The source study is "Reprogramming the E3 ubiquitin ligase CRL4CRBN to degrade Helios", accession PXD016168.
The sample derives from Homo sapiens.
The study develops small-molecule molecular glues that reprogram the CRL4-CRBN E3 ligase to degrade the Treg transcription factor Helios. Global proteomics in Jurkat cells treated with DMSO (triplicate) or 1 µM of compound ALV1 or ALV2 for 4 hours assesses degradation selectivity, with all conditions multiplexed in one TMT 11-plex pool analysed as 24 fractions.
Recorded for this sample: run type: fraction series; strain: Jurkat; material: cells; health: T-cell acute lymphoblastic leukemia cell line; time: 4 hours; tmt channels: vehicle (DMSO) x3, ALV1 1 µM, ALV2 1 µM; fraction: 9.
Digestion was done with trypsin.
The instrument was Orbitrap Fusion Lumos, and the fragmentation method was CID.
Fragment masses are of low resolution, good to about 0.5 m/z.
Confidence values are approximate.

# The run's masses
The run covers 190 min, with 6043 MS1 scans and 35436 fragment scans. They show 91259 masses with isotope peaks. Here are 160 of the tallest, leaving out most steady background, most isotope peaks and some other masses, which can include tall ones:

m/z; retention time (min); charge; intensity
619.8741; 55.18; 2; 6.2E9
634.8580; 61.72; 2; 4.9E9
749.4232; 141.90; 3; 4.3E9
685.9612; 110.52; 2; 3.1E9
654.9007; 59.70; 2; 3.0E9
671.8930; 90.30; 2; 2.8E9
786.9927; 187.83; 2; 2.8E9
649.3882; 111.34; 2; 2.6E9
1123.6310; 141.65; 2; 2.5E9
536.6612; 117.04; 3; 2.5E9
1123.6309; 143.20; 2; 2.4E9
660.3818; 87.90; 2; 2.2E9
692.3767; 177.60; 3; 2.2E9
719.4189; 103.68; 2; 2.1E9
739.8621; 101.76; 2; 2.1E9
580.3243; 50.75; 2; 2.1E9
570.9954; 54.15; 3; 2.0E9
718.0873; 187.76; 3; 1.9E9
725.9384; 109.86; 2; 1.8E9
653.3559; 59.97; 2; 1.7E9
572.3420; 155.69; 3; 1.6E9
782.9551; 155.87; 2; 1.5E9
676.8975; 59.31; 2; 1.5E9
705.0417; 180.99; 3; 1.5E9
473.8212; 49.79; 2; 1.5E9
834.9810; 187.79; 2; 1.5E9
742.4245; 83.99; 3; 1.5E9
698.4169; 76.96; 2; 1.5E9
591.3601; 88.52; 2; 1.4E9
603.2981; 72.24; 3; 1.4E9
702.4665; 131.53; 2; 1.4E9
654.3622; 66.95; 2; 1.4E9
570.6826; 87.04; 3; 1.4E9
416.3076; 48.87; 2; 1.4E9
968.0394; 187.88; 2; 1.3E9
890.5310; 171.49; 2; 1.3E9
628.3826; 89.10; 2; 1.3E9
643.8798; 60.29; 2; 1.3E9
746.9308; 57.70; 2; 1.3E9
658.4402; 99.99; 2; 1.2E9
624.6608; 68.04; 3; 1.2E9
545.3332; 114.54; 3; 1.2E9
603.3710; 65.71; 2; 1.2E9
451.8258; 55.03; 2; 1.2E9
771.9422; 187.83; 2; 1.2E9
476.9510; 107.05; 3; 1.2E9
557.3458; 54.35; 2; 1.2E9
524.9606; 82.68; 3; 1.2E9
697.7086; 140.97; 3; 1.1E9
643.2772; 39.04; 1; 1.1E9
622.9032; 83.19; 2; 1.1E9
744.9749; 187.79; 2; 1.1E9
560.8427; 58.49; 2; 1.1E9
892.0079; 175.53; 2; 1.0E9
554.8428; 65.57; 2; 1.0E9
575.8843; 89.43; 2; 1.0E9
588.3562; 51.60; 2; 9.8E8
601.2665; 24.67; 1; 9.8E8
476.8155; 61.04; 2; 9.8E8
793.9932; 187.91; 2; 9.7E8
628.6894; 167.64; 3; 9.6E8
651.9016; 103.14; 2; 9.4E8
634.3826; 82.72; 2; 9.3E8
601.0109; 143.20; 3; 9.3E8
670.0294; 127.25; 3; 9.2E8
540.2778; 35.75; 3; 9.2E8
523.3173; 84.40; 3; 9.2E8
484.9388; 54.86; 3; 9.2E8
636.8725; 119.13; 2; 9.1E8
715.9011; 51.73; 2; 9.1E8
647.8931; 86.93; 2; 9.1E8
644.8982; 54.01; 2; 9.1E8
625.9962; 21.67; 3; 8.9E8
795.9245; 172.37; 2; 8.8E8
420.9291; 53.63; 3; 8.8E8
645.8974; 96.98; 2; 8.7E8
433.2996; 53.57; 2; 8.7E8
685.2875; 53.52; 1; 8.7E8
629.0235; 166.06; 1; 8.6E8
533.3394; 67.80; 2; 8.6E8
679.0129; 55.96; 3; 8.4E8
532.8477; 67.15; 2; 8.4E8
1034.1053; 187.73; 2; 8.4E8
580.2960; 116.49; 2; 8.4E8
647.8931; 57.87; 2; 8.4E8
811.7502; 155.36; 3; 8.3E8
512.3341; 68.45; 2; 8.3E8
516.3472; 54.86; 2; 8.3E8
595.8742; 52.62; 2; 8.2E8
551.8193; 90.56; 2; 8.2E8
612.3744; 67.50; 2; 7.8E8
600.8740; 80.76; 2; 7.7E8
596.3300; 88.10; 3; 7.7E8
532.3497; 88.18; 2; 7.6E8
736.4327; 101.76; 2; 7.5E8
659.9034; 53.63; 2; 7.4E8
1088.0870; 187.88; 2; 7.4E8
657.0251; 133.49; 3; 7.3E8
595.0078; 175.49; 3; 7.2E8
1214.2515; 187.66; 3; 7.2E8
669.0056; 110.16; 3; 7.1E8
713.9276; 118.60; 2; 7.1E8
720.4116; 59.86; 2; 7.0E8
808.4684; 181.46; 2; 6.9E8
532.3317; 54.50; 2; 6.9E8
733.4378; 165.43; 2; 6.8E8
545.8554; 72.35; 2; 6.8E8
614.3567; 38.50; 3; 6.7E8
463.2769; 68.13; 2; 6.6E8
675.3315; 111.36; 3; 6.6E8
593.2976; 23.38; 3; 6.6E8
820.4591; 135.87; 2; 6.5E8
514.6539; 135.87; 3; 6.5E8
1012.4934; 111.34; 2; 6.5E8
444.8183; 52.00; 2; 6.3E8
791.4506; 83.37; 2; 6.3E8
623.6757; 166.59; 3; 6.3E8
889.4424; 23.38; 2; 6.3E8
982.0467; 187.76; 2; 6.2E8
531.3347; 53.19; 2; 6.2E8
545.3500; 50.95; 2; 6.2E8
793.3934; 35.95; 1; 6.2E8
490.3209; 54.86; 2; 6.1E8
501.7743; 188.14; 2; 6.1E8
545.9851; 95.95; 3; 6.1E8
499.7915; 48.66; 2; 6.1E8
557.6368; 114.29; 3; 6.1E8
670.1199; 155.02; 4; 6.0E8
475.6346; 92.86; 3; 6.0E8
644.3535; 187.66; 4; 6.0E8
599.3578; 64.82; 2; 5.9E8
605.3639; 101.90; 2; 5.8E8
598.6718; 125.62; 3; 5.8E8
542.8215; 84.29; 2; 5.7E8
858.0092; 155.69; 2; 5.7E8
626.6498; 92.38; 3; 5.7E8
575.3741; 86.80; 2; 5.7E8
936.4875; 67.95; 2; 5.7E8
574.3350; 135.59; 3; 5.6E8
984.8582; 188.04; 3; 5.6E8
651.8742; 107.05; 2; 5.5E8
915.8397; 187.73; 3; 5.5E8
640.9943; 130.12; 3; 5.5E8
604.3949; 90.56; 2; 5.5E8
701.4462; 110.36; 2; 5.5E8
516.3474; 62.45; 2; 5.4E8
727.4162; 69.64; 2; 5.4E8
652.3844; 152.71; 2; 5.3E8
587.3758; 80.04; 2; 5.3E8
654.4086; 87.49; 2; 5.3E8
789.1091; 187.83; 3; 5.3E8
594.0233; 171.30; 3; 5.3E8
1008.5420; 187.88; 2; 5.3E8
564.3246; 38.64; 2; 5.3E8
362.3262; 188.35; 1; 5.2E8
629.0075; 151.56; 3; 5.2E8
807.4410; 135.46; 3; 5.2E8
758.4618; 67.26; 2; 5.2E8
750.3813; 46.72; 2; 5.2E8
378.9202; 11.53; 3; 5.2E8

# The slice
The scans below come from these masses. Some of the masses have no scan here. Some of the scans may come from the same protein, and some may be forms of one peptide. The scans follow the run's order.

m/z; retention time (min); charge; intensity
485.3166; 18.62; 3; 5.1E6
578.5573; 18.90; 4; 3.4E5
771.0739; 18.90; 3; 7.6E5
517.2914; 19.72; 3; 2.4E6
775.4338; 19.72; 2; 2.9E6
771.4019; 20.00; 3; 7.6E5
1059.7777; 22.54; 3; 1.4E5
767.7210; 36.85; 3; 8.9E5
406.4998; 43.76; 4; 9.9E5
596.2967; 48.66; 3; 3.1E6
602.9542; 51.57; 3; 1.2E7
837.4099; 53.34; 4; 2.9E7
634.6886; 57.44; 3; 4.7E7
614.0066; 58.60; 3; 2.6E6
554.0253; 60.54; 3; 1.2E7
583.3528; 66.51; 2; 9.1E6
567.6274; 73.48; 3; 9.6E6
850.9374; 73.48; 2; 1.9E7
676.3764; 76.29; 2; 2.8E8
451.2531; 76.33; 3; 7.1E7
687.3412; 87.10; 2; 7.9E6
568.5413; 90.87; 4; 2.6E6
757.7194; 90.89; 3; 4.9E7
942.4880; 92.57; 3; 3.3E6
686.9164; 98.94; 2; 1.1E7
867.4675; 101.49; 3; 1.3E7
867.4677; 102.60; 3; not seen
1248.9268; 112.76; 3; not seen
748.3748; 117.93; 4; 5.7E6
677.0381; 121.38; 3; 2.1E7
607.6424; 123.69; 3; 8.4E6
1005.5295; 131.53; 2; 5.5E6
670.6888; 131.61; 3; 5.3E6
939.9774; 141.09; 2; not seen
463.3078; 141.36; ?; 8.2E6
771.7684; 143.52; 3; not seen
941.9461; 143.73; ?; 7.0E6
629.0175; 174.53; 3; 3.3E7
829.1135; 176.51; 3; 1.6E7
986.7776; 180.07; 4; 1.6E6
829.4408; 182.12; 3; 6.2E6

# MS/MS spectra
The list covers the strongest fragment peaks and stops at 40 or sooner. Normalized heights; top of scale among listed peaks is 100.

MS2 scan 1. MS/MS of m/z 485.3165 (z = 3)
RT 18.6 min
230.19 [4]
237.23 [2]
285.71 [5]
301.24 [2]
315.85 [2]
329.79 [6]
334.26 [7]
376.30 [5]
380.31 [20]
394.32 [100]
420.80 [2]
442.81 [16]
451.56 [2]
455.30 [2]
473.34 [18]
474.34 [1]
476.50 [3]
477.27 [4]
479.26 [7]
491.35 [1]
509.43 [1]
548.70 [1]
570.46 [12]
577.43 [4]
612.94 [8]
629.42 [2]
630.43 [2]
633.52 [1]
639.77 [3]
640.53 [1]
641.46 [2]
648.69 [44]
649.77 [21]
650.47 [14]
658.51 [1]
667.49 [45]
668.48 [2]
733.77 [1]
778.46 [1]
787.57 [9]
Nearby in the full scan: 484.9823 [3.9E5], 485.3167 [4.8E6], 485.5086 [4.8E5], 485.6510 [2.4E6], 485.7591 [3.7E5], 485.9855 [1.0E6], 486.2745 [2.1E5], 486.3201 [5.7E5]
Best match: (tmt)-AK(tmt)EPPPK(tmt), 0.99
Interpreted peaks: 376.30 y1 | 473.34 y2 | 237.23 y2^2 | 570.46 y3 | 285.71 y3^2 | 667.49 y4 | 334.26 y4^2 | 577.43 y6^2 | 329.79 b2^2 | 787.57 b3 | 394.32 b3^2 | 442.81 b4^2 | 650.47 y4-NH3 | 474.34 y2 isotope | 668.48 y4 isotope

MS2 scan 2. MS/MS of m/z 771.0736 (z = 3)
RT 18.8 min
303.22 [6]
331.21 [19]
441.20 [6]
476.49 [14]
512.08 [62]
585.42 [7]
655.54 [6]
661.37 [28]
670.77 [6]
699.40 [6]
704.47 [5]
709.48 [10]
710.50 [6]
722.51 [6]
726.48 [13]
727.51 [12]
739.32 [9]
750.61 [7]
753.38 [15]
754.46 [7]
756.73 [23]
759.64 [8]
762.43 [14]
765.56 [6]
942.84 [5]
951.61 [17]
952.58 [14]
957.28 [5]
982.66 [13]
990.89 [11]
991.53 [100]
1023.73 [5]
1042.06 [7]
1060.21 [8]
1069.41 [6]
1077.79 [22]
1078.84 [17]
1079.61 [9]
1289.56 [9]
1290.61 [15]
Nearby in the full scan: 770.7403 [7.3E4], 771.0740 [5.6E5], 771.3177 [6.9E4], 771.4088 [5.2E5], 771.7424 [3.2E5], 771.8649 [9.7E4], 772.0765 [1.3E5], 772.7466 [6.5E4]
Best match: (tmt)-TPGNGDGGSTSEAPQPPRK(tmt), 0.90
Interpreted peaks: 726.48 y4 | 951.61 y6 | 512.08 y7^2 | 670.77 y10^2 | 942.84 y17^2 | 990.89 y18^2 | 331.21 b1 | 1289.56 b12 | 709.48 y4-NH3 | 753.38 b6-H2O | 303.22 a1 | 476.49 y6^2 or y11^3 | 661.37 y18^3 or y10-H2O^2 | 710.50 y4-NH3 isotope | 754.46 b6-H2O isotope

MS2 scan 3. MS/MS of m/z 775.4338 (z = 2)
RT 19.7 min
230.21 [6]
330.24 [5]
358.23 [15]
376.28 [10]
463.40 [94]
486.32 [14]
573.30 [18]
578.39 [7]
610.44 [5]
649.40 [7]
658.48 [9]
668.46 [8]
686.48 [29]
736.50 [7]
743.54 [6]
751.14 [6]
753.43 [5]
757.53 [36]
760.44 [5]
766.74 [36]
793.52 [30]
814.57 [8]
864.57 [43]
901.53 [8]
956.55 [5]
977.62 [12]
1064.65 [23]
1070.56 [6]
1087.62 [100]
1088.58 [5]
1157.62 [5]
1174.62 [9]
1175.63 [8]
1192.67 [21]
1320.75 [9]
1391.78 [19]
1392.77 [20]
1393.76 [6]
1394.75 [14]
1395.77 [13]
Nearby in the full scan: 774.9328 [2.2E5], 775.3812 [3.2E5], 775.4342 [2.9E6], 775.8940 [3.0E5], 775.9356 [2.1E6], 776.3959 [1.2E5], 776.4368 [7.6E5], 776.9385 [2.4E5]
Best match: (tmt)-QQSIAGSADSK(tmt), 0.99
Interpreted peaks: 376.28 y1 | 463.40 y2 | 578.39 y3 | 649.40 y4 | 736.50 y5 | 793.52 y6 | 864.57 y7 | 977.62 y8 | 1064.65 y9 | 1192.67 y10 | 358.23 b1 | 486.32 b2 | 573.30 b3 | 686.48 b4 | 757.53 b5 | 814.57 b6 | 901.53 b7 | 1087.62 b9 | 1174.62 b10 | 668.46 b4-H2O | 1070.56 b9-NH3 | 1157.62 b10-NH3 | 330.24 a1 | 658.48 a4 | 766.74 parent-H2O^2 | 1088.58 b9 isotope

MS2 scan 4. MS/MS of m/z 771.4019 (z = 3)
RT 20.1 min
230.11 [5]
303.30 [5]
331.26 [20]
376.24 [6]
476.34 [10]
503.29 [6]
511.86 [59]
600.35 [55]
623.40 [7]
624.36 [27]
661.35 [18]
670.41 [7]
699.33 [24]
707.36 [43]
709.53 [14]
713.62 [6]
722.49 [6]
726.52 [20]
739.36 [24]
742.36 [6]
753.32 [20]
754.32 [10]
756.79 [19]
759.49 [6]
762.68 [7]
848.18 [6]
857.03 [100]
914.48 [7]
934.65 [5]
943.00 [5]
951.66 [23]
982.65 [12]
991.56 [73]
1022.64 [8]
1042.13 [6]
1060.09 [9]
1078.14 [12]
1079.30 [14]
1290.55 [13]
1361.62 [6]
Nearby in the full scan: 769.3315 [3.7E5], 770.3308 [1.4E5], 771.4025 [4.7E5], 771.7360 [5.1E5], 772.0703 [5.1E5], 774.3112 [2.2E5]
Compared with scan 2, the neutral mass is about 0.98 Da heavier. Shared peaks include scan 2's b1, y4, y6, y7^2, y10^2 and y17^2.
Best match: (tmt)-TPGN(deam)GDGGSTSEAPQPPRK(tmt), 0.99
Interpreted peaks: 376.24 y1 | 726.52 y4 | 951.66 y6 | 1022.64 y7 | 511.86 y7^2 | 670.41 y10^2 | 742.36 y12^2 | 857.03 y15^2 | 914.48 y16^2 | 943.00 y17^2 | 991.56 y18^2 | 331.26 b1 | 600.35 b4 | 1290.55 b12 | 1361.62 b13 | 709.53 y4-NH3 | 848.18 y15-H2O^2 | 982.65 y18-H2O^2 | 303.30 a1 | 476.34 y6^2 or y11^3 | 661.35 y10-H2O^2 or y18^3

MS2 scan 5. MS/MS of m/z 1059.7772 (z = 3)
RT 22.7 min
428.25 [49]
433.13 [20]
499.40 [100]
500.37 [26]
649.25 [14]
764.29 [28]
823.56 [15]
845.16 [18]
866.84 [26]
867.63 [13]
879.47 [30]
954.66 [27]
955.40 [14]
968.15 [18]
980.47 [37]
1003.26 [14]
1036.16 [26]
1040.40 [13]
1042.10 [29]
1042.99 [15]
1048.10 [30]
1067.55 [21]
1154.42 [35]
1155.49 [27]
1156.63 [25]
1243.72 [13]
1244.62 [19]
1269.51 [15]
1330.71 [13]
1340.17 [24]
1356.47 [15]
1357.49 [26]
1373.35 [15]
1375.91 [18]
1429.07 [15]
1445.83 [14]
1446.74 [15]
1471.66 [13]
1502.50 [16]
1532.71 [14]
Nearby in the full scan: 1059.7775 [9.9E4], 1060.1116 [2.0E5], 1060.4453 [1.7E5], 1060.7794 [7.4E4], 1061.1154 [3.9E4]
Best match: (tmt)-VVAPPSSSDSSSDSSSDSDSSTDDSEEER, 0.99
Interpreted peaks: 433.13 y3 | 649.25 y5 | 764.29 y6 | 879.47 y7 | 980.47 y8 | 1067.55 y9 | 1154.42 y10 | 1269.51 y11 | 1356.47 y12 | 1471.66 y13 | 823.56 y15^2 | 866.84 y16^2 | 968.15 y18^2 | 1340.17 y26^2 | 1375.91 y27^2 | 428.25 b2 | 499.40 b3 | 954.66 b8 | 1243.72 b11 | 1330.71 b12 | 1445.83 b13 | 1532.71 b14 | 955.40 b18^2 | 1373.35 b26^2 | 1502.50 b28^2 | 845.16 b16-H2O^2 | 500.37 b3 isotope | 1155.49 y10 isotope

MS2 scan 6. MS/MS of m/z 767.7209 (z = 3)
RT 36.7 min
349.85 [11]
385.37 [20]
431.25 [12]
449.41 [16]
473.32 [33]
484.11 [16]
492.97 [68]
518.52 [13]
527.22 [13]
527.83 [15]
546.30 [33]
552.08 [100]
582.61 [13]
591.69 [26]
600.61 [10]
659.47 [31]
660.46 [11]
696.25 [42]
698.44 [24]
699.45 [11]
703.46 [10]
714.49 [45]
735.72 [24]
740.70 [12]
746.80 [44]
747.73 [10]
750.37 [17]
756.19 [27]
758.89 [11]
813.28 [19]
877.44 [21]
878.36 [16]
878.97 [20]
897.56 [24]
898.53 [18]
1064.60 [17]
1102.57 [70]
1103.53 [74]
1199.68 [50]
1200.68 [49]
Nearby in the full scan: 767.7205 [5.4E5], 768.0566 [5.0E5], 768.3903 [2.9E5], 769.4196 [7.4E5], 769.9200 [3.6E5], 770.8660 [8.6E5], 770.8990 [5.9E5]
Best match: (tmt)-AATPQAQSSQPQSMLDQQR, 0.90
Interpreted peaks: 431.25 y3 | 546.30 y4 | 877.44 y7 | 1102.57 y9 | 552.08 y9^2 | 473.32 b3 | 698.44 b5 | 349.85 b5^2 | 385.37 b6^2 | 897.56 b7 | 449.41 b7^2 | 492.97 b8^2 | 1199.68 b10 | 600.61 b10^2 | 659.47 y5 or y11^2 | 699.45 b5 isotope | 898.53 b7 isotope

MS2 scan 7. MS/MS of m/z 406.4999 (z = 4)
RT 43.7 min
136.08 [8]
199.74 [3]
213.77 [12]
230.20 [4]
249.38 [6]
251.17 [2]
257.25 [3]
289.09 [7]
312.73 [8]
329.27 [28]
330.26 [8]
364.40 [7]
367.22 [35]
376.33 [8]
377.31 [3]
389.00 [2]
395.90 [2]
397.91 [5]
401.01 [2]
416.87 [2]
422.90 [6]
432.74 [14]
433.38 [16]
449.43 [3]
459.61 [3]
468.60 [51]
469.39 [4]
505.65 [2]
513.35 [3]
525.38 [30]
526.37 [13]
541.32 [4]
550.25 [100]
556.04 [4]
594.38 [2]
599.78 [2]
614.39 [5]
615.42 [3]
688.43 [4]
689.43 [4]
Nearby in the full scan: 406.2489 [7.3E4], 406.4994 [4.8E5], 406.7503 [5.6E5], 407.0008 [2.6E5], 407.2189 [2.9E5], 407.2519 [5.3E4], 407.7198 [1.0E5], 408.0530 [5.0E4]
Best match: (tmt)-VPVYAHITHK(tmt), 0.99
Interpreted peaks: 376.33 y1 | 513.35 y2 | 614.39 y3 | 432.74 y5^2 | 468.60 y6^2 | 550.25 y7^2 | 367.22 y7^3 | 329.27 b1 | 213.77 b2^2 | 525.38 b3 | 688.43 b4 | 556.04 b8^2 | 136.08 imm Y | 377.31 y1 isotope | 526.37 b3 isotope

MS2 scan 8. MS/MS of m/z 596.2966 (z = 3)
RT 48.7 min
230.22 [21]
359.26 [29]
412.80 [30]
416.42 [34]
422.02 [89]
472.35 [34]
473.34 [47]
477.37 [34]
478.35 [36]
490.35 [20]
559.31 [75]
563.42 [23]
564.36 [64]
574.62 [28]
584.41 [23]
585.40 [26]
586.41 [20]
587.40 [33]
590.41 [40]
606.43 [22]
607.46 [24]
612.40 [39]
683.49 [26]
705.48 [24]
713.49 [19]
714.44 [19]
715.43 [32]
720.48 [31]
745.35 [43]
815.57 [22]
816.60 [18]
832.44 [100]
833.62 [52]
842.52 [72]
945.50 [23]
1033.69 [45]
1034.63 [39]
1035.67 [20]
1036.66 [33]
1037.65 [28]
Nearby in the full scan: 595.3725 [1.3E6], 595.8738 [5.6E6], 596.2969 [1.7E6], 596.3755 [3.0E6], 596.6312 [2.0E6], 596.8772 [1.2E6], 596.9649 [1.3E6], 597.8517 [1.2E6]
Best match: (tmt)-GEPVTELSWHSC(cam)R, 0.99
Interpreted peaks: 559.31 y4 | 745.35 y5 | 832.44 y6 | 945.50 y7 | 473.34 y7^2 | 359.26 y8^3 | 612.40 b4 | 713.49 b5 | 842.52 b6 | 422.02 b6^2 | 478.35 b7^2 | 683.49 b10^2 | 412.80 b6-H2O^2 | 584.41 a4 | 416.42 b2 or y6^2 | 590.41 parent-H2O^3 | 833.62 y6 isotope

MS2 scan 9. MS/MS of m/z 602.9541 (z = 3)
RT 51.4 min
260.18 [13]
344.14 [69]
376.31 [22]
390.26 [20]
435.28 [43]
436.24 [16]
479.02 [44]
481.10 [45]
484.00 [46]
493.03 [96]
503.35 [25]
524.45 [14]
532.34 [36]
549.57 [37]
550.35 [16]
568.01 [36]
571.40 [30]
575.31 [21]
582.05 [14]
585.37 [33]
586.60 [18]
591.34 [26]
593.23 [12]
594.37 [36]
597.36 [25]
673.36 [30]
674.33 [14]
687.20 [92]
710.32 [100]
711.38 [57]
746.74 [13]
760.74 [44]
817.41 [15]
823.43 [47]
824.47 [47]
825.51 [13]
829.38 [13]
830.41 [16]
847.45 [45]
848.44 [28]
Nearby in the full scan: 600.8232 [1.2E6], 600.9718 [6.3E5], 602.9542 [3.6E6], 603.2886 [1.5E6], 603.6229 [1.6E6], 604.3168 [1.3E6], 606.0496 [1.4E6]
Best match: (tmt)-C(cam)PGESSHIC(cam)DFIR, 0.99
Interpreted peaks: 435.28 y3 | 550.35 y4 | 710.32 y5 | 823.43 y6 | 481.10 y7^2 | 524.45 y8^2 | 568.01 y9^2 | 390.26 b1 | 673.36 b4 | 847.45 b6 | 493.03 b7^2 | 549.57 b8^2 | 687.20 b10^2 | 760.74 b11^2 | 829.38 b6-H2O | 597.36 parent-H2O^3 | 436.24 y3 isotope | 674.33 b4 isotope | 711.38 y5 isotope | 848.44 b6 isotope

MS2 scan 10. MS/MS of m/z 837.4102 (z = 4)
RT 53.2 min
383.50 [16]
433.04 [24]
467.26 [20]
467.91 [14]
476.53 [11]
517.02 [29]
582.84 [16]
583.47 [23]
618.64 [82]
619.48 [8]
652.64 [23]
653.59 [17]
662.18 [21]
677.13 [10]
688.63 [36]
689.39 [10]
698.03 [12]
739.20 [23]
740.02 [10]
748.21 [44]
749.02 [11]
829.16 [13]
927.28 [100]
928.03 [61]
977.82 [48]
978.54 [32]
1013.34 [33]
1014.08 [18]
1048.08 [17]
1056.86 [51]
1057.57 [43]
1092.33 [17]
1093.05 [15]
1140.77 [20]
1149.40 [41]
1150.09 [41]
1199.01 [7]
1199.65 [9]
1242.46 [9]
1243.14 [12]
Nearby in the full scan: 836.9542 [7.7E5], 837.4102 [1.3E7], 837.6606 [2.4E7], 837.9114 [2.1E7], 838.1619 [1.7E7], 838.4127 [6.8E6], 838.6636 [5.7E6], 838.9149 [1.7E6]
Best match: (tmt)-QHGVNVSVNASATPFQQPSGYGSHGYNTGR, 0.90
Interpreted peaks: 677.13 y13^2 | 927.28 y17^2 | 977.82 y18^2 | 1013.34 y19^2 | 1056.86 y20^2 | 1092.33 y21^2 | 1149.40 y22^2 | 1199.01 y23^2 | 1242.46 y24^2 | 383.50 b5^2 | 433.04 b6^2 | 476.53 b7^2 | 582.84 b9^2 | 662.18 b11^2 | 748.21 b13^2 | 467.26 a2 | 618.64 y17^3 or b10^2

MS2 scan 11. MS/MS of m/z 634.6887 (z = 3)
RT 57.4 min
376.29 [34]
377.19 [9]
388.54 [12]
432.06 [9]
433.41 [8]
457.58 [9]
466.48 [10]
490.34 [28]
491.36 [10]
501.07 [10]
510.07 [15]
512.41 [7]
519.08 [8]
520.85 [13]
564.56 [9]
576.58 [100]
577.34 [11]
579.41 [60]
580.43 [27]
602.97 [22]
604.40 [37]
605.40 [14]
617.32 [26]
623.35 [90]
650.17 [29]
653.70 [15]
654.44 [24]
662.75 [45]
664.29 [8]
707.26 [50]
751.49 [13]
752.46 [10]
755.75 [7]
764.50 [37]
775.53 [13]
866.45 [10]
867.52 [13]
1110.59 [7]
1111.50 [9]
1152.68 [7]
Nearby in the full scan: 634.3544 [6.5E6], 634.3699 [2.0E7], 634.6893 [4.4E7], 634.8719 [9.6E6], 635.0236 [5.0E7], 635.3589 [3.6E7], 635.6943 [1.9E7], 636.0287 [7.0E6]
Best match: (tmt)-HVIPVSSSDFNNK(tmt), 0.99
Interpreted peaks: 376.29 y1 | 490.34 y2 | 604.40 y3 | 751.49 y4 | 866.45 y5 | 520.85 y7^2 | 564.56 y8^2 | 662.75 y10^2 | 579.41 b3 | 775.53 b5 | 388.54 b5^2 | 432.06 b6^2 | 519.08 b8^2 | 576.58 b9^2 | 650.17 b10^2 | 707.26 b11^2 | 1110.59 y8-NH3 | 510.07 b8-H2O^2 | 466.48 b7-H2O^2 or b2 | 377.19 y1 isotope | 491.36 y2 isotope | 580.43 b3 isotope | 605.40 y3 isotope

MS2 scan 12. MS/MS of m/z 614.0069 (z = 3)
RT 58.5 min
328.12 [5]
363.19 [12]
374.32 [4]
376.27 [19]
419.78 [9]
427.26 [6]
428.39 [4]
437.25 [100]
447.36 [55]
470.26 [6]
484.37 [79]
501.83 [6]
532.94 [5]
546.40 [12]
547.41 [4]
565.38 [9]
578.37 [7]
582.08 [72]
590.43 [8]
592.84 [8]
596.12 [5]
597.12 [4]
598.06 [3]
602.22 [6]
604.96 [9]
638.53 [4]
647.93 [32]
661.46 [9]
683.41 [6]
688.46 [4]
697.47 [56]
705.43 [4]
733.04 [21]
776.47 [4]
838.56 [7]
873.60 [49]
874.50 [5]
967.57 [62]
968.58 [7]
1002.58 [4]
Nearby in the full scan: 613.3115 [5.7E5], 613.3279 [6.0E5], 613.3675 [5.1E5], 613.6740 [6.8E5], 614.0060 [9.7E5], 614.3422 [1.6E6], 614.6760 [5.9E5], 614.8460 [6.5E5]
Best match: (tmt)-HVVC(cam)LEPDDVAK(tmt), 0.99
Interpreted peaks: 376.27 y1 | 447.36 y2 | 546.40 y3 | 661.46 y4 | 776.47 y5 | 873.60 y6 | 437.25 y6^2 | 1002.58 y7 | 501.83 y7^2 | 638.53 y9^2 | 565.38 b3 | 363.19 b4^2 | 838.56 b5 | 419.78 b5^2 | 967.57 b6 | 484.37 b6^2 | 532.94 b7^2 | 590.43 b8^2 | 647.93 b9^2 | 697.47 b10^2 | 733.04 b11^2 | 874.50 y6 isotope | 968.58 b6 isotope

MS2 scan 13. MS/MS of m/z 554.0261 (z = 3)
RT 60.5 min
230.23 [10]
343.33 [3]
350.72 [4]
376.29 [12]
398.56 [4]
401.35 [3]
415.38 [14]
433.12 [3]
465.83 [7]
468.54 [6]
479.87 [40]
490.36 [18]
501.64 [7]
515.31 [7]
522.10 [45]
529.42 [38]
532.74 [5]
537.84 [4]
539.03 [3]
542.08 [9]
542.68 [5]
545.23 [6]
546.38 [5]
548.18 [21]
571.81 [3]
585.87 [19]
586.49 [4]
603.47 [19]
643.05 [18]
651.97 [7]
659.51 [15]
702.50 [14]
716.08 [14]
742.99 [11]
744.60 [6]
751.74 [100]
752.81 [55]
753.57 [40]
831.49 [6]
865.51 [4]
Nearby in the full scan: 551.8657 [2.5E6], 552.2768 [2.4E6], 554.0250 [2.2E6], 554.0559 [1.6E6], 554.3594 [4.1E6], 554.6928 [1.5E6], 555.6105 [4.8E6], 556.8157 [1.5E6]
Best match: (tmt)-LK(tmt)EEVINK(tmt), 0.99
Interpreted peaks: 376.29 y1 | 490.36 y2 | 603.47 y3 | 702.50 y4 | 831.49 y5 | 659.51 y7^2 | 343.33 b1 | 415.38 b3^2 | 479.87 b4^2 | 529.42 b5^2 | 585.87 b6^2 | 643.05 b7^2 | 548.18 parent-H2O^3

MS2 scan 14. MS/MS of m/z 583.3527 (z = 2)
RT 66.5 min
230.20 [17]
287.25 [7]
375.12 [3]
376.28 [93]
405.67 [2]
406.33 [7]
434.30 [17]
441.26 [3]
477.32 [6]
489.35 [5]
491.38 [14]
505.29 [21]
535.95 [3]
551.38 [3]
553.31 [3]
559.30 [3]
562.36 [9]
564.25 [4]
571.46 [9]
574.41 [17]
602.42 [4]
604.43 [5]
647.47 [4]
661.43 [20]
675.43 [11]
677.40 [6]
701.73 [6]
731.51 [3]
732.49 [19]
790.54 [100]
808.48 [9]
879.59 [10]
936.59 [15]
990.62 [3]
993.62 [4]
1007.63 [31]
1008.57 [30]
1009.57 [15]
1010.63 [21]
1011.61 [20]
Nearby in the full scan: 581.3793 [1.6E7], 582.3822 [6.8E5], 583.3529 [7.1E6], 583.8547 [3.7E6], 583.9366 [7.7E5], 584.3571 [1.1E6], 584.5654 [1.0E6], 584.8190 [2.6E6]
Best match: (tmt)-GFAGLDK(tmt), 0.99
Interpreted peaks: 376.28 y1 | 491.38 y2 | 604.43 y3 | 661.43 y4 | 732.49 y5 | 879.59 y6 | 287.25 b1 | 434.30 b2 | 505.29 b3 | 562.36 b4 | 675.43 b5 | 790.54 b6 | 406.33 a2 | 477.32 a3 | 647.47 a5 | 574.41 parent-H2O^2

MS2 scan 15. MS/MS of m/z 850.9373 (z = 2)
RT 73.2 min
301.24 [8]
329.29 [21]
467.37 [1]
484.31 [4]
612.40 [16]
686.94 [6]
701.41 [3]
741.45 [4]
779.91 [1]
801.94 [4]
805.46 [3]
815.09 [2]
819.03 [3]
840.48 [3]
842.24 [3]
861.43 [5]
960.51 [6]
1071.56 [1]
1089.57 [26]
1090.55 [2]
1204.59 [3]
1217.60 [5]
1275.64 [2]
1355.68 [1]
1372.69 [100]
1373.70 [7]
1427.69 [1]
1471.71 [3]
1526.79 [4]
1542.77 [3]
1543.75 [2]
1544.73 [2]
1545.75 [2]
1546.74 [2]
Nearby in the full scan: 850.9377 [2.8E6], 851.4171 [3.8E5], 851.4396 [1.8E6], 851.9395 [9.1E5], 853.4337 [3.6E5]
Best match: (tmt)-VPADEVC(cam)GC(cam)PLVR, 0.99
Interpreted peaks: 484.31 y4 | 701.41 y6 | 861.43 y7 | 960.51 y8 | 1089.57 y9 | 1204.59 y10 | 1275.64 y11 | 1372.69 y12 | 686.94 y12^2 | 329.29 b1 | 612.40 b4 | 741.45 b5 | 840.48 b6 | 1217.60 b9 | 1427.69 b11 | 1526.79 b12 | 467.37 y4-NH3 | 1071.56 y9-H2O | 1355.68 y12-NH3 | 301.24 a1 | 1090.55 y9 isotope | 1373.70 y12 isotope

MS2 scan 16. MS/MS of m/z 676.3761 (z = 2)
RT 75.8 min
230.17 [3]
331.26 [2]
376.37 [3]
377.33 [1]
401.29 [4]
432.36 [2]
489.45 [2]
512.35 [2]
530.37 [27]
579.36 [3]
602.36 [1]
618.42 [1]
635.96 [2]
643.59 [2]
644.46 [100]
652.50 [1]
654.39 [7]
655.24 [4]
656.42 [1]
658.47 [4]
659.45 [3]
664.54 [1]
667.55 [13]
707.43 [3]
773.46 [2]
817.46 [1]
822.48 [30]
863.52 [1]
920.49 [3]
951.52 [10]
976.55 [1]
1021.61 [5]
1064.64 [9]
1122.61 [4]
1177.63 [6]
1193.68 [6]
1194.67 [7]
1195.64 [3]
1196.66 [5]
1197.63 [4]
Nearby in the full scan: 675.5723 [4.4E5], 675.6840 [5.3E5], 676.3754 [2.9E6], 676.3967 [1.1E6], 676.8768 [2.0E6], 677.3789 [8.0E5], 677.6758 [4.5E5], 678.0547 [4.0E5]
Best match: (tmt)-TTFQDELIR, 0.99
Interpreted peaks: 401.29 y3 | 530.37 y4 | 773.46 y6 | 920.49 y7 | 1021.61 y8 | 331.26 b1 | 579.36 b3 | 707.43 b4 | 822.48 b5 | 951.52 b6 | 1064.64 b7 | 1177.63 b8 | 512.35 y4-H2O | 667.55 parent-H2O^2

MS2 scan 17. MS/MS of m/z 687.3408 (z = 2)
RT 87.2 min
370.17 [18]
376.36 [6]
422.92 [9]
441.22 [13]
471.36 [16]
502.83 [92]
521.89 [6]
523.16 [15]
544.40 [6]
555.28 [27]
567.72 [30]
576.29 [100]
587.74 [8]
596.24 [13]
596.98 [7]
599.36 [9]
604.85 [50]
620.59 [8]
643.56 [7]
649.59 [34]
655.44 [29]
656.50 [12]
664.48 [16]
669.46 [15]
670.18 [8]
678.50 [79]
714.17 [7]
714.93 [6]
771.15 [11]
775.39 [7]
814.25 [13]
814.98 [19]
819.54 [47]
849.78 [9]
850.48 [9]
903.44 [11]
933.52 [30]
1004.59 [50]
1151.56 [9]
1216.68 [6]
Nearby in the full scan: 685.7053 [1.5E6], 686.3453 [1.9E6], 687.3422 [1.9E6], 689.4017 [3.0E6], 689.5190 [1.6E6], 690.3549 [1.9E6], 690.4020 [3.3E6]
Best match: (tmt)-LQQGYNAM(ox)GF, 0.99
Interpreted peaks: 370.17 y3 | 441.22 y4 | 555.28 y5 | 775.39 y7 | 903.44 y8 | 471.36 b2 | 599.36 b3 | 819.54 b5 | 933.52 b6 | 1004.59 b7 | 1151.56 b8 | 678.50 parent-H2O^2

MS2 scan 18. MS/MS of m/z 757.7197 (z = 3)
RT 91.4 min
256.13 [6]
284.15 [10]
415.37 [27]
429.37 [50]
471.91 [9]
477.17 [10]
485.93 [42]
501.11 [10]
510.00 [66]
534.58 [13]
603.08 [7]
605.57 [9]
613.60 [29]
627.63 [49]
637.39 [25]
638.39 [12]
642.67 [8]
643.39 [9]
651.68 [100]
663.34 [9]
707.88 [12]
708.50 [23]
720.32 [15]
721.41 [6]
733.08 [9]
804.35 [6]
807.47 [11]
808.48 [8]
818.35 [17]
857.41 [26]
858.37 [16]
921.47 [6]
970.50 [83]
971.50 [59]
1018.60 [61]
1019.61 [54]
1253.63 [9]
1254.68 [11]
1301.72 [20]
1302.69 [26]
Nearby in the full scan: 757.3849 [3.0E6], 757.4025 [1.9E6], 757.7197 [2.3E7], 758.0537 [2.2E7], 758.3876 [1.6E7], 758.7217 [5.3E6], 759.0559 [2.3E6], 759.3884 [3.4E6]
Best match: (tmt)-SGC(cam)EGHLPWPNGIC(cam)TK(tmt), 0.99
Interpreted peaks: 637.39 y3 | 807.47 y5 | 921.47 y6 | 1018.60 y7 | 510.00 y7^2 | 603.08 y8^2 | 1301.72 y9 | 651.68 y9^2 | 707.88 y10^2 | 663.34 b4 | 720.32 b5 | 857.41 b6 | 429.37 b6^2 | 970.50 b7 | 485.93 b7^2 | 534.58 b8^2 | 1253.63 b9 | 627.63 b9^2 | 733.08 b11^2 | 818.35 b13^2 | 638.39 y3 isotope | 721.41 b5 isotope | 808.48 y5 isotope | 858.37 b6 isotope | 971.50 b7 isotope

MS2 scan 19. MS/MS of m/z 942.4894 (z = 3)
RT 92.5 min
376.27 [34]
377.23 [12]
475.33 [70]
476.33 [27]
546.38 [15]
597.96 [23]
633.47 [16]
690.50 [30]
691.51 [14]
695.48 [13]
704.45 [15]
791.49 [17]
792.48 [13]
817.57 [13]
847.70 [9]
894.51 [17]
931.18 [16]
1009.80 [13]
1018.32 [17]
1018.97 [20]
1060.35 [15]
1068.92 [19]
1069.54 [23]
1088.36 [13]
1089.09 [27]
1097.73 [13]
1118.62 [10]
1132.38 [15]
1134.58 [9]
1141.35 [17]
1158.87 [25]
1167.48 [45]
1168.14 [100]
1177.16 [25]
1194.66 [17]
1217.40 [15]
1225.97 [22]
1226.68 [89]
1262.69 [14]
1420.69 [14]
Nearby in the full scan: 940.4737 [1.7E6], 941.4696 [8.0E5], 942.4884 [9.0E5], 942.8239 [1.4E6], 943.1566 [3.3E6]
Best match: NGFSSVQATQLQTTQSVEGATGSAVK(tmt), 0.90
Interpreted peaks: 376.27 y1 | 475.33 y2 | 546.38 y3 | 633.47 y4 | 690.50 y5 | 791.49 y6 | 1167.48 y21^2 | 1068.92 b21^2 | 1225.97 b25^2 | 894.51 y16-H2O^2 | 1018.32 y18^2 or b20^2 | 377.23 y1 isotope | 476.33 y2 isotope | 691.51 y5 isotope

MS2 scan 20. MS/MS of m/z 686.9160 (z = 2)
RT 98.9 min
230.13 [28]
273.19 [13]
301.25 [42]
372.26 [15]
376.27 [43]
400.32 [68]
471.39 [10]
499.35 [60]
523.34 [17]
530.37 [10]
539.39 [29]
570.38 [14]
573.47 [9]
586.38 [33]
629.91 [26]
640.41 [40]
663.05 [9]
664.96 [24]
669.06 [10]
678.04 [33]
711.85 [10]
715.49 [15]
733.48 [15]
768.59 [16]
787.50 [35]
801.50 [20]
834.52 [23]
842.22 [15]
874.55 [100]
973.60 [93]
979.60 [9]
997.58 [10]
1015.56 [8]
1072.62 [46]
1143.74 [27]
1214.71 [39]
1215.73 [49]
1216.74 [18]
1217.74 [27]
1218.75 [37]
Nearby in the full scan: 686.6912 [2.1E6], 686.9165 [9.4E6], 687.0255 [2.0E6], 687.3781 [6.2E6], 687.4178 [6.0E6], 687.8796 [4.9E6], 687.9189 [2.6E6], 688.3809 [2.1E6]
Best match: (tmt)-AVVSFTYK(tmt), 0.99
Interpreted peaks: 376.27 y1 | 539.39 y2 | 640.41 y3 | 787.50 y4 | 874.55 y5 | 973.60 y6 | 1072.62 y7 | 301.25 b1 | 400.32 b2 | 499.35 b3 | 586.38 b4 | 733.48 b5 | 834.52 b6 | 997.58 b7 | 715.49 b5-H2O | 979.60 b7-H2O | 273.19 a1 | 372.26 a2 | 471.39 a3 | 678.04 parent-H2O^2

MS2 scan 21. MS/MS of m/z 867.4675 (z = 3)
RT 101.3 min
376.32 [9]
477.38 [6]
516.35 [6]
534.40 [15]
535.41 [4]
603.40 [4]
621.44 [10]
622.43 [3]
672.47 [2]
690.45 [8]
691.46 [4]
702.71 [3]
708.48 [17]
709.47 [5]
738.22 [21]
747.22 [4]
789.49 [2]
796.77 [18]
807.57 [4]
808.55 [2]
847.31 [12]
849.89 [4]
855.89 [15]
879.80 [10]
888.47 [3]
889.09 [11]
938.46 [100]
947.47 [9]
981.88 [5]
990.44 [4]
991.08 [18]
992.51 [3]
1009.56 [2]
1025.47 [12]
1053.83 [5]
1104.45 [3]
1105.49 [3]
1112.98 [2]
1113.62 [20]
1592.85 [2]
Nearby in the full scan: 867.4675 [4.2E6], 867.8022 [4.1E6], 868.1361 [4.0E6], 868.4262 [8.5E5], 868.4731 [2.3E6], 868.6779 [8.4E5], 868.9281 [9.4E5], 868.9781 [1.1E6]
Best match: (tmt)-SM(ox)VSENVIQSTAVTTVSSGTK(tmt), 0.90
Interpreted peaks: 376.32 y1 | 477.38 y2 | 534.40 y3 | 621.44 y4 | 708.48 y5 | 807.57 y6 | 1009.56 y8 | 992.51 b7 | 1105.49 b8 | 747.22 b12^2 | 847.31 b14^2 | 947.47 b16^2 | 990.44 b17^2 | 1112.98 b20^2 | 516.35 y3-H2O | 603.40 y4-H2O | 690.45 y5-H2O | 789.49 y6-H2O | 738.22 b12-H2O^2 | 888.47 b15-H2O^2 | 938.46 b16-H2O^2 | 1053.83 b19-H2O^2 | 796.77 b13^2 or y14-NH3^2 | 1025.47 b18-H2O^2 or b18-NH3^2 | 709.47 y5 isotope | 808.55 y6 isotope

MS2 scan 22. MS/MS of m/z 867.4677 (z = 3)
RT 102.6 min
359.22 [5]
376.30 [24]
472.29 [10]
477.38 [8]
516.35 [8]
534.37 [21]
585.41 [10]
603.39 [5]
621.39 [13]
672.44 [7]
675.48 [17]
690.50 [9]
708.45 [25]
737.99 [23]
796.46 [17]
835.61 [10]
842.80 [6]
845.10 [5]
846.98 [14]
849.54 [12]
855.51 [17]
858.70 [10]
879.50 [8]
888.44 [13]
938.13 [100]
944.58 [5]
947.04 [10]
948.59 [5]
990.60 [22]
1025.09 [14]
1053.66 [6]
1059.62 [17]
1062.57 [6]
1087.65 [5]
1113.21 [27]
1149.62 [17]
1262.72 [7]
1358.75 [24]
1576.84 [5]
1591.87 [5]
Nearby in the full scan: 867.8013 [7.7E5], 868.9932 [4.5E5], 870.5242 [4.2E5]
Same precursor as scan 21. Recurring here: scan 21's b16^2, b17^2, b20^2, y1, y2, y3, y4 and y5.
Best match: (tmt)-SM(ox)VSENVIQSTAVTTVSSGTK(tmt), 0.90
Interpreted peaks: 376.30 y1 | 477.38 y2 | 534.37 y3 | 621.39 y4 | 708.45 y5 | 1591.87 b13 | 846.98 b14^2 | 947.04 b16^2 | 990.60 b17^2 | 1062.57 b19^2 | 1113.21 b20^2 | 359.22 y1-NH3 | 516.35 y3-H2O | 603.39 y4-H2O | 690.50 y5-H2O | 1262.72 y11-H2O | 675.48 y12-H2O^2 | 1087.65 b8-H2O | 737.99 b12-H2O^2 | 888.44 b15-H2O^2 | 938.13 b16-H2O^2 | 1025.09 b18-H2O^2 | 1053.66 b19-H2O^2

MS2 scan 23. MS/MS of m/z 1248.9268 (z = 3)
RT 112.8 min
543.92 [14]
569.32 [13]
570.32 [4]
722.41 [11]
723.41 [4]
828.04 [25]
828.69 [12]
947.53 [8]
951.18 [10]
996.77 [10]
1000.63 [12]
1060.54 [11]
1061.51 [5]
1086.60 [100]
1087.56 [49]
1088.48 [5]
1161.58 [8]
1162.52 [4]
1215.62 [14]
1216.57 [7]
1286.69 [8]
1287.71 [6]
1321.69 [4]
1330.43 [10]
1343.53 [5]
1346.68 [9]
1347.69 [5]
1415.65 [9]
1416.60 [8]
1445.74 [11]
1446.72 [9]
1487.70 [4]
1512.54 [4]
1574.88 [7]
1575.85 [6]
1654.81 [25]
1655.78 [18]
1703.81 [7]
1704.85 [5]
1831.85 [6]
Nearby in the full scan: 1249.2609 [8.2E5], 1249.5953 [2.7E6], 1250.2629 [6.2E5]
Best match: (tmt)-GTTEDDVLTGQVEEQC(cam)VPAAEAEPPAVSETTER, 0.90
Interpreted peaks: 722.41 y6 | 1086.60 y10 | 543.92 y10^2 | 1215.62 y11 | 1286.69 y12 | 1415.65 y13 | 1654.81 y16 | 828.04 y16^2 | 947.53 b7 | 1060.54 b8 | 1161.58 b9 | 1346.68 b11 | 1445.74 b12 | 1574.88 b13 | 1703.81 b14 | 1831.85 b15 | 996.77 b16^2 | 1330.43 b23^2 | 1512.54 b27^2 | 723.41 y6 isotope | 1061.51 b8 isotope | 1087.56 y10 isotope | 1162.52 b9 isotope | 1216.57 y11 isotope | 1287.71 y12 isotope | 1347.69 b11 isotope | 1416.60 y13 isotope | 1446.72 b12 isotope | 1575.85 b13 isotope | 1655.78 y16 isotope | 1704.85 b14 isotope

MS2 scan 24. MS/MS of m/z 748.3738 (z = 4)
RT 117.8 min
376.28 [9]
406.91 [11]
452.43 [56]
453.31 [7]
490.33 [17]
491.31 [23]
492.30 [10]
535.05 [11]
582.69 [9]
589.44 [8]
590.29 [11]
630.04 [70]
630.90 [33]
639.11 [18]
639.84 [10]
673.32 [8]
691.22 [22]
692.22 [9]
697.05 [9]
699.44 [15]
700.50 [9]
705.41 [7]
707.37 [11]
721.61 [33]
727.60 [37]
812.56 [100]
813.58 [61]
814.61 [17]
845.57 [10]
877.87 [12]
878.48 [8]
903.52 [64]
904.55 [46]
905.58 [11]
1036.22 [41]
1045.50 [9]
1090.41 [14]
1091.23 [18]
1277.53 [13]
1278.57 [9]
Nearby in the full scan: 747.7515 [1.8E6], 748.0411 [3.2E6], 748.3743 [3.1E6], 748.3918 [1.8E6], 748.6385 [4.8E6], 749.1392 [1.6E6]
Best match: unassigned

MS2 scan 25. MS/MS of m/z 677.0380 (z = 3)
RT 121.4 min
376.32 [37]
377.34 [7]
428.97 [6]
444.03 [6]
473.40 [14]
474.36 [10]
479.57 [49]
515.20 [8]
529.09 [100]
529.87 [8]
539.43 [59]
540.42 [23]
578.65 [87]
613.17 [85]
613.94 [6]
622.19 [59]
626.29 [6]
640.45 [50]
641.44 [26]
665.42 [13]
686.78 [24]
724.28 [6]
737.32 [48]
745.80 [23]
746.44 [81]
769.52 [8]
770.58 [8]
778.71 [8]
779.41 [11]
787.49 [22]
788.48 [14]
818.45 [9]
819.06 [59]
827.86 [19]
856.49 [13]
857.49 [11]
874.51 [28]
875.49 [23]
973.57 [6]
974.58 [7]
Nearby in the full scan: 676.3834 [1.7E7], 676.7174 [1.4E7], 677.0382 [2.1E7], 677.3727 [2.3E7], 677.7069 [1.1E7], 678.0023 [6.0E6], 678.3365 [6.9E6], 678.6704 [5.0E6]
Against scan 20, the neutral mass is about 656.27 Da heavier. The peaks in common include scan 20's y1, y2, y3, y4, y5 and y6.
Best match: (tmt)-HVC(cam)PYAVVSFTYK(tmt), 0.99
Interpreted peaks: 376.32 y1 | 539.43 y2 | 640.45 y3 | 787.49 y4 | 874.51 y5 | 973.57 y6 | 626.29 b3 | 444.03 b5^2 | 479.57 b6^2 | 529.09 b7^2 | 578.65 b8^2 | 622.19 b9^2 | 745.80 b11^2 | 827.86 b12^2 | 769.52 y4-H2O | 856.49 y5-H2O | 818.45 b12-H2O^2 | 377.34 y1 isotope | 540.42 y2 isotope | 641.44 y3 isotope | 788.48 y4 isotope

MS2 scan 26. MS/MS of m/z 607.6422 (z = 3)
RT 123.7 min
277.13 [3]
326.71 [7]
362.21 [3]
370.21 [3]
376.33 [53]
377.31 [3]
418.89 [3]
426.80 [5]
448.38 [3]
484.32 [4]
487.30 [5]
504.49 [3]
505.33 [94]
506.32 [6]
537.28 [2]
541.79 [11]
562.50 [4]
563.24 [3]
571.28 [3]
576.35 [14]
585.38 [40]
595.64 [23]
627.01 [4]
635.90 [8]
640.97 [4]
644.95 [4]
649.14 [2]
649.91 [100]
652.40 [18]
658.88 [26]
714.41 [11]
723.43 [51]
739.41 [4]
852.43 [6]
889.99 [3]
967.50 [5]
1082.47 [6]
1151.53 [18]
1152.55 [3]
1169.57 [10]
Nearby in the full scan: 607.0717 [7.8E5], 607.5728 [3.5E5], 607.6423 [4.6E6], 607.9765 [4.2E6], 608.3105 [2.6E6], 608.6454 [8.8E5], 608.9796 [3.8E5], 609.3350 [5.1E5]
Best match: (tmt)-FAFQEDDSFEK(tmt), 0.99
Interpreted peaks: 376.33 y1 | 505.33 y2 | 652.40 y3 | 326.71 y3^2 | 739.41 y4 | 370.21 y4^2 | 377.31 b1 | 448.38 b2 | 852.43 b5 | 426.80 b5^2 | 967.50 b6 | 484.32 b6^2 | 1082.47 b7 | 541.79 b7^2 | 1169.57 b8 | 585.38 b8^2 | 658.88 b9^2 | 487.30 y2-H2O | 418.89 y5-H2O^2 | 1151.53 b8-H2O | 576.35 b8-H2O^2 | 649.91 b9-H2O^2 | 723.43 b4 or b10^2 | 506.32 y2 isotope

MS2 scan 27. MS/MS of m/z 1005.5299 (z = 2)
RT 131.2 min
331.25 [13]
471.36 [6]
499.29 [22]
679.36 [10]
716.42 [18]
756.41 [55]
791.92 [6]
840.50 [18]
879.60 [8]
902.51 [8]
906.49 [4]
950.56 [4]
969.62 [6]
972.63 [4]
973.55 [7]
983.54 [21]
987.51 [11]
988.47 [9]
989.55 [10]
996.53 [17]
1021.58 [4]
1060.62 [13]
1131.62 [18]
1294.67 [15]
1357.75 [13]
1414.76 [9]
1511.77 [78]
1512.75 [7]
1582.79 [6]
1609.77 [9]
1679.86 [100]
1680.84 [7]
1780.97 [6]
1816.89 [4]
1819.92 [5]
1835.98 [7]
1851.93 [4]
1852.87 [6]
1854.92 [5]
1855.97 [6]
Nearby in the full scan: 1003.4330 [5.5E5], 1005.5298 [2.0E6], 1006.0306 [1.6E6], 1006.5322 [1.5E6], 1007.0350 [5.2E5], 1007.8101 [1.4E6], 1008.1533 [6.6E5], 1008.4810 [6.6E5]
Best match: (tmt)-TPAPGPEAASGEWELLR, 0.99
Interpreted peaks: 716.42 y5 | 902.51 y7 | 989.55 y8 | 1060.62 y9 | 1131.62 y10 | 1357.75 y12 | 679.36 y12^2 | 1414.76 y13 | 1511.77 y14 | 756.41 y14^2 | 1582.79 y15 | 791.92 y15^2 | 1679.86 y16 | 840.50 y16^2 | 331.25 b1 | 499.29 b3 | 879.60 b7 | 950.56 b8 | 1021.58 b9 | 1294.67 b12 | 1609.77 b14 | 1835.98 b16 | 972.63 y8-NH3 | 471.36 a3 | 996.53 parent-H2O^2 | 1512.75 y14 isotope | 1680.84 y16 isotope

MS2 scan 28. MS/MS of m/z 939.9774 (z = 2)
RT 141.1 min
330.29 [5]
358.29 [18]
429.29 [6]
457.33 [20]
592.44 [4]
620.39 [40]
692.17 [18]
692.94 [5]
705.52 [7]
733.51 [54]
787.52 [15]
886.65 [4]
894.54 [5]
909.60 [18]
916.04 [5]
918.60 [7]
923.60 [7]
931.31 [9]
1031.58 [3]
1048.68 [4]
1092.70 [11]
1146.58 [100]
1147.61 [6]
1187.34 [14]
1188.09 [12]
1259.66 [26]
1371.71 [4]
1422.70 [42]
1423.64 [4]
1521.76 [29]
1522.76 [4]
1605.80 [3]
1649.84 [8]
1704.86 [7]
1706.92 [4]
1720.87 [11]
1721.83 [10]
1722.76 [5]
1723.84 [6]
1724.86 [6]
Best match: (tmt)-QVYLPMSYC(cam)YAVR, 0.99
Interpreted peaks: 918.60 y7 | 1146.58 y9 | 1259.66 y10 | 1422.70 y11 | 1521.76 y12 | 358.29 b1 | 457.33 b2 | 620.39 b3 | 733.51 b4 | 1048.68 b7 | 1371.71 b9 | 1605.80 b11 | 1704.86 b12 | 330.29 a1 | 429.29 a2 | 592.44 a3 | 705.52 a4 | 931.31 parent-H2O^2 | 1147.61 y9 isotope | 1423.64 y11 isotope | 1522.76 y12 isotope

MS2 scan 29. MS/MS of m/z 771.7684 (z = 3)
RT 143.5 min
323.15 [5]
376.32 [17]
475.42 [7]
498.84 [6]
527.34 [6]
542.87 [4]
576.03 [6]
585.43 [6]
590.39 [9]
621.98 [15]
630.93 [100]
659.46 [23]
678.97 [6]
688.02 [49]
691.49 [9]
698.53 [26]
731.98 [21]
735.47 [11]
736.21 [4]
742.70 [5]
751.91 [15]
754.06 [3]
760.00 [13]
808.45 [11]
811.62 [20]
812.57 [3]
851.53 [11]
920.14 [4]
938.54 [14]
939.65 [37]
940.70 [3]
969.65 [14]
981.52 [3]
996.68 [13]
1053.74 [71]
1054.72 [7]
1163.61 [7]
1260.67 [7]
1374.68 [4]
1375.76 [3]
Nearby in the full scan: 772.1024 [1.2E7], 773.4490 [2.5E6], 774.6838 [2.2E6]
Best match: (tmt)-ELLILQGGPPQSC(cam)TDVK(tmt), 0.99
Interpreted peaks: 376.32 y1 | 475.42 y2 | 590.39 y3 | 691.49 y4 | 851.53 y5 | 938.54 y6 | 1163.61 y8 | 1260.67 y9 | 630.93 y9^2 | 659.46 y10^2 | 1374.68 y11 | 688.02 y11^2 | 751.91 y12^2 | 808.45 y13^2 | 585.43 b3 | 698.53 b4 | 811.62 b5 | 939.65 b6 | 996.68 b7 | 498.84 b7^2 | 1053.74 b8 | 527.34 b8^2 | 576.03 b9^2 | 731.98 b12^2 | 920.14 b15^2 | 621.98 y9-H2O^2 | 678.97 y11-H2O^2 | 812.57 b5 isotope | 940.70 b6 isotope | 1054.72 b8 isotope

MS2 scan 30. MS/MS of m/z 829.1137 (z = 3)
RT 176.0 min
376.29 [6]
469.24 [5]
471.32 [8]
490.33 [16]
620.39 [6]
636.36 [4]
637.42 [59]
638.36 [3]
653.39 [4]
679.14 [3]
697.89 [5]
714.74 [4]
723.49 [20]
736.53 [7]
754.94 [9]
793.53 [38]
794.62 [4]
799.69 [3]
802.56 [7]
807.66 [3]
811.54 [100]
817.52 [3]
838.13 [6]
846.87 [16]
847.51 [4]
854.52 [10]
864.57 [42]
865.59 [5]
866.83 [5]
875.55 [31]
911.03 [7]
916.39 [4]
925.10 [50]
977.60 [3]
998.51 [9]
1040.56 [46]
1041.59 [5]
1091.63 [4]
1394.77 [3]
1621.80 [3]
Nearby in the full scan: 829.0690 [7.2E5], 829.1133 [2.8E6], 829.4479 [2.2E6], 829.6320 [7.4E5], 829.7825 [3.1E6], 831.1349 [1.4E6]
Best match: (tmt)-QLPNGDWPQENIAGVFNK(tmt), 0.99
Interpreted peaks: 376.29 y1 | 490.33 y2 | 637.42 y3 | 736.53 y4 | 793.53 y5 | 864.57 y6 | 977.60 y7 | 1091.63 y8 | 723.49 y11^2 | 471.32 b2 | 854.52 b6 | 1040.56 b7 | 1394.77 b10 | 697.89 b10^2 | 754.94 b11^2 | 1621.80 b12 | 811.54 b12^2 | 846.87 b13^2 | 875.55 b14^2 | 925.10 b15^2 | 998.51 b16^2 | 620.39 y3-NH3 | 807.66 y12-H2O^2 | 802.56 b12-H2O^2 | 838.13 b13-H2O^2 | 638.36 y3 isotope | 794.62 y5 isotope | 865.59 y6 isotope | 1041.59 b7 isotope

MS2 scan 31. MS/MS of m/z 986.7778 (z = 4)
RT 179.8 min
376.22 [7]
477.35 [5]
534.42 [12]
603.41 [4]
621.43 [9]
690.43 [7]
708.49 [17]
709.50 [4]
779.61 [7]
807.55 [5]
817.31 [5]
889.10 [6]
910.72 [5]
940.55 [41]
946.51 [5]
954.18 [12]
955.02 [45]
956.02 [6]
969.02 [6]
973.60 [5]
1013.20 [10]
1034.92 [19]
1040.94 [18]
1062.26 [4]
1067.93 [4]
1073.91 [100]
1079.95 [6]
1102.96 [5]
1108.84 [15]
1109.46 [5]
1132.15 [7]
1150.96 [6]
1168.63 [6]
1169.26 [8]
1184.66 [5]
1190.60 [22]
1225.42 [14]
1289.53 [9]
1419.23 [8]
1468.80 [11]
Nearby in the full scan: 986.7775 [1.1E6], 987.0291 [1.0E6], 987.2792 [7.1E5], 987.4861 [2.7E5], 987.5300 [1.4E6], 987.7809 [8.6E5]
Against scan 22, this peptide measures about 1343.70 Da heavier. The peaks in common include scan 22's y1, y2, y3, y4 and y5.
Best match: (tmt)-QIPFPSGTPLHANSMVSENVIQSTAVTTVSSGTK(tmt), 0.90
Interpreted peaks: 376.22 y1 | 477.35 y2 | 534.42 y3 | 621.43 y4 | 708.49 y5 | 807.55 y6 | 1108.84 y9 | 954.18 b16^2 | 1062.26 b18^2 | 1168.63 b20^2 | 1225.42 b21^2 | 1289.53 b22^2 | 603.41 y4-H2O | 690.43 y5-H2O | 709.50 y5 isotope

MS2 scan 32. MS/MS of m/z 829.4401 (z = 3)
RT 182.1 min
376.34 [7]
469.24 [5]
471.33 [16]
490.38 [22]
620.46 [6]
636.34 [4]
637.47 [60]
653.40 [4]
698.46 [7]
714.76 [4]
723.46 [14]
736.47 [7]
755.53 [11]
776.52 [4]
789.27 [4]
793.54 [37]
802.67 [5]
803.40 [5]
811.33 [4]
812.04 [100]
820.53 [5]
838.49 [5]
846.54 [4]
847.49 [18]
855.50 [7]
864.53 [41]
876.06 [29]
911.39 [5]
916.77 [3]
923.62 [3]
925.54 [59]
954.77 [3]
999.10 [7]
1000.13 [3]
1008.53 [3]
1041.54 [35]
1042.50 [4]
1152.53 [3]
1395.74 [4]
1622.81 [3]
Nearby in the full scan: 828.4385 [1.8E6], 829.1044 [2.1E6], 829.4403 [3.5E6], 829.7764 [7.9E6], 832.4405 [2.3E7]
Relative to scan 30, this peptide measures about 0.98 Da heavier. The peaks in common include that scan's b12^2, b15^2, y1, y2, y3, y4, y5 and y6.
Best match: (tmt)-QLPN(deam)GDWPQENIAGVFNK(tmt), 0.90
Interpreted peaks: 376.34 y1 | 490.38 y2 | 637.47 y3 | 736.47 y4 | 793.54 y5 | 864.53 y6 | 1008.53 y16^2 | 471.33 b2 | 855.50 b6 | 1041.54 b7 | 1395.74 b10 | 698.46 b10^2 | 755.53 b11^2 | 1622.81 b12 | 812.04 b12^2 | 876.06 b14^2 | 925.54 b15^2 | 999.10 b16^2 | 620.46 y3-NH3 | 776.52 y5-NH3 | 846.54 y6-H2O | 723.46 y11^2 or b5-NH3 | 847.49 b13^2 or y6-NH3 | 1042.50 b7 isotope

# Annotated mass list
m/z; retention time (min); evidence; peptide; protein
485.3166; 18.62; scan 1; (tmt)-AK(tmt)EPPPK(tmt); BRD4
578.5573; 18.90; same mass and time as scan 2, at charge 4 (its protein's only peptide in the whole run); (tmt)-TPGNGDGGSTSEAPQPPRK(tmt); MORF4L2 (rests on one peptide)
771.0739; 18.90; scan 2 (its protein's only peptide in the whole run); (tmt)-TPGNGDGGSTSEAPQPPRK(tmt); MORF4L2 (rests on one peptide)
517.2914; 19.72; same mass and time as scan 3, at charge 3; (tmt)-QQSIAGSADSK(tmt); AIMP1
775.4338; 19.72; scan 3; (tmt)-QQSIAGSADSK(tmt); AIMP1
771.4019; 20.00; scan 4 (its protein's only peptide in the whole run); (tmt)-TPGN(deam)GDGGSTSEAPQPPRK(tmt); MORF4L2 (rests on one peptide)
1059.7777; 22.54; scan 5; (tmt)-VVAPPSSSDSSSDSSSDSDSSTDDSEEER; BRD4
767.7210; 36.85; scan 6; (tmt)-AATPQAQSSQPQSMLDQQR; BRD4
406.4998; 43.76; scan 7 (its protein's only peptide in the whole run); (tmt)-VPVYAHITHK(tmt); DCAF12 (rests on one peptide)
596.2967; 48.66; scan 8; (tmt)-GEPVTELSWHSC(cam)R; SUPT7L
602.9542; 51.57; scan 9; (tmt)-C(cam)PGESSHIC(cam)DFIR; PPT1
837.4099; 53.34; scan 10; (tmt)-QHGVNVSVNASATPFQQPSGYGSHGYNTGR; a variant or close relative of UBAP2L
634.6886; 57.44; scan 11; (tmt)-HVIPVSSSDFNNK(tmt); TASOR
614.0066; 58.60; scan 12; (tmt)-HVVC(cam)LEPDDVAK(tmt); TANGO6
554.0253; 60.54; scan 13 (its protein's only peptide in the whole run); (tmt)-LK(tmt)EEVINK(tmt); CFAP36 (rests on one peptide)
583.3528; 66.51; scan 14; (tmt)-GFAGLDK(tmt); TANGO6
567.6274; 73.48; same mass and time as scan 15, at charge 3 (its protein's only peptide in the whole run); (tmt)-VPADEVC(cam)GC(cam)PLVR; CXXC1 (rests on one peptide)
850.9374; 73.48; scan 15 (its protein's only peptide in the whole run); (tmt)-VPADEVC(cam)GC(cam)PLVR; CXXC1 (rests on one peptide)
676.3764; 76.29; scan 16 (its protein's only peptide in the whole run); (tmt)-TTFQDELIR; MAP9 (rests on one peptide)
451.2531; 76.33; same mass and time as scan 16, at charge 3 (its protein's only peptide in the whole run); (tmt)-TTFQDELIR; MAP9 (rests on one peptide)
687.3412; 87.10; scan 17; (tmt)-LQQGYNAM(ox)GF; PPT1
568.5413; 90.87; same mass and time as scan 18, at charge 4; (tmt)-SGC(cam)EGHLPWPNGIC(cam)TK(tmt); NPLOC4
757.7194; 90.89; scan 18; (tmt)-SGC(cam)EGHLPWPNGIC(cam)TK(tmt); NPLOC4
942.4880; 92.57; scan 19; NGFSSVQATQLQTTQSVEGATGSAVK(tmt); UBAP2L
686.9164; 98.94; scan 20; (tmt)-AVVSFTYK(tmt); TASOR
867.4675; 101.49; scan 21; (tmt)-SM(ox)VSENVIQSTAVTTVSSGTK(tmt); AIMP1
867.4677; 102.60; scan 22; (tmt)-SM(ox)VSENVIQSTAVTTVSSGTK(tmt); AIMP1
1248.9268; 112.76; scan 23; (tmt)-GTTEDDVLTGQVEEQC(cam)VPAAEAEPPAVSETTER; TASOR
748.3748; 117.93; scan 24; no label; -
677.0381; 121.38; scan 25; (tmt)-HVC(cam)PYAVVSFTYK(tmt); TASOR
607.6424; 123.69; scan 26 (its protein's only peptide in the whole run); (tmt)-FAFQEDDSFEK(tmt); MTFR2 (rests on one peptide)
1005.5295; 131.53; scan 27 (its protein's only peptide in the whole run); (tmt)-TPAPGPEAASGEWELLR; ESPL1 (rests on one peptide)
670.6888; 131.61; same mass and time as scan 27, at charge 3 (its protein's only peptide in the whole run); (tmt)-TPAPGPEAASGEWELLR; ESPL1 (rests on one peptide)
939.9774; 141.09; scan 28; (tmt)-QVYLPMSYC(cam)YAVR; LSS
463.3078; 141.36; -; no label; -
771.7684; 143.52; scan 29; (tmt)-ELLILQGGPPQSC(cam)TDVK(tmt); TANGO6
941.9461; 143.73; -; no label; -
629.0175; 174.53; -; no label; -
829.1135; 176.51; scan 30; (tmt)-QLPNGDWPQENIAGVFNK(tmt); LSS
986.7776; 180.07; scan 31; (tmt)-QIPFPSGTPLHANSMVSENVIQSTAVTTVSSGTK(tmt); AIMP1
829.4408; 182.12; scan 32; (tmt)-QLPN(deam)GDWPQENIAGVFNK(tmt); LSS

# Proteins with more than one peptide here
- Scans 1, 5 and 6: 3 peptides of Bromodomain-containing protein 4 (BRD4, O60885). These scans cover residues 479-507, 565-571 and 1307-1325 of its 1362 residues.
- Scans 3, 21, 22 and 31: 3 peptides of Aminoacyl tRNA synthase complex-interacting multifunctional protein 1 (AIMP1, Q12904). These scans cover residues 77-110 and 138-148 of its 312 residues.
- Scans 9 and 17: 2 peptides of Palmitoyl-protein thioesterase 1 (PPT1, P50897). These scans cover residues 105-114 and 152-164 of its 306 residues.
- Scans 10 and 19: 2 peptides of Ubiquitin-associated protein 2-like (UBAP2L, Q14157) or of its close relatives.
- Scans 11, 20, 23 and 25: 4 peptides of Protein TASOR (TASOR, Q9UK61). These scans cover residues 316-328, 987-1019 and 1119-1131 of its 1670 residues.
- Scans 12, 14 and 29: 3 peptides of Transport and Golgi organization protein 6 homolog (TANGO6, Q9C0B7). These scans cover residues 274-290, 522-528 and 1051-1062 of its 1094 residues.
- Scans 28, 30 and 32: 2 peptides of Lanosterol synthase (LSS, P48449). These scans cover residues 235-247 and 681-698 of its 732 residues.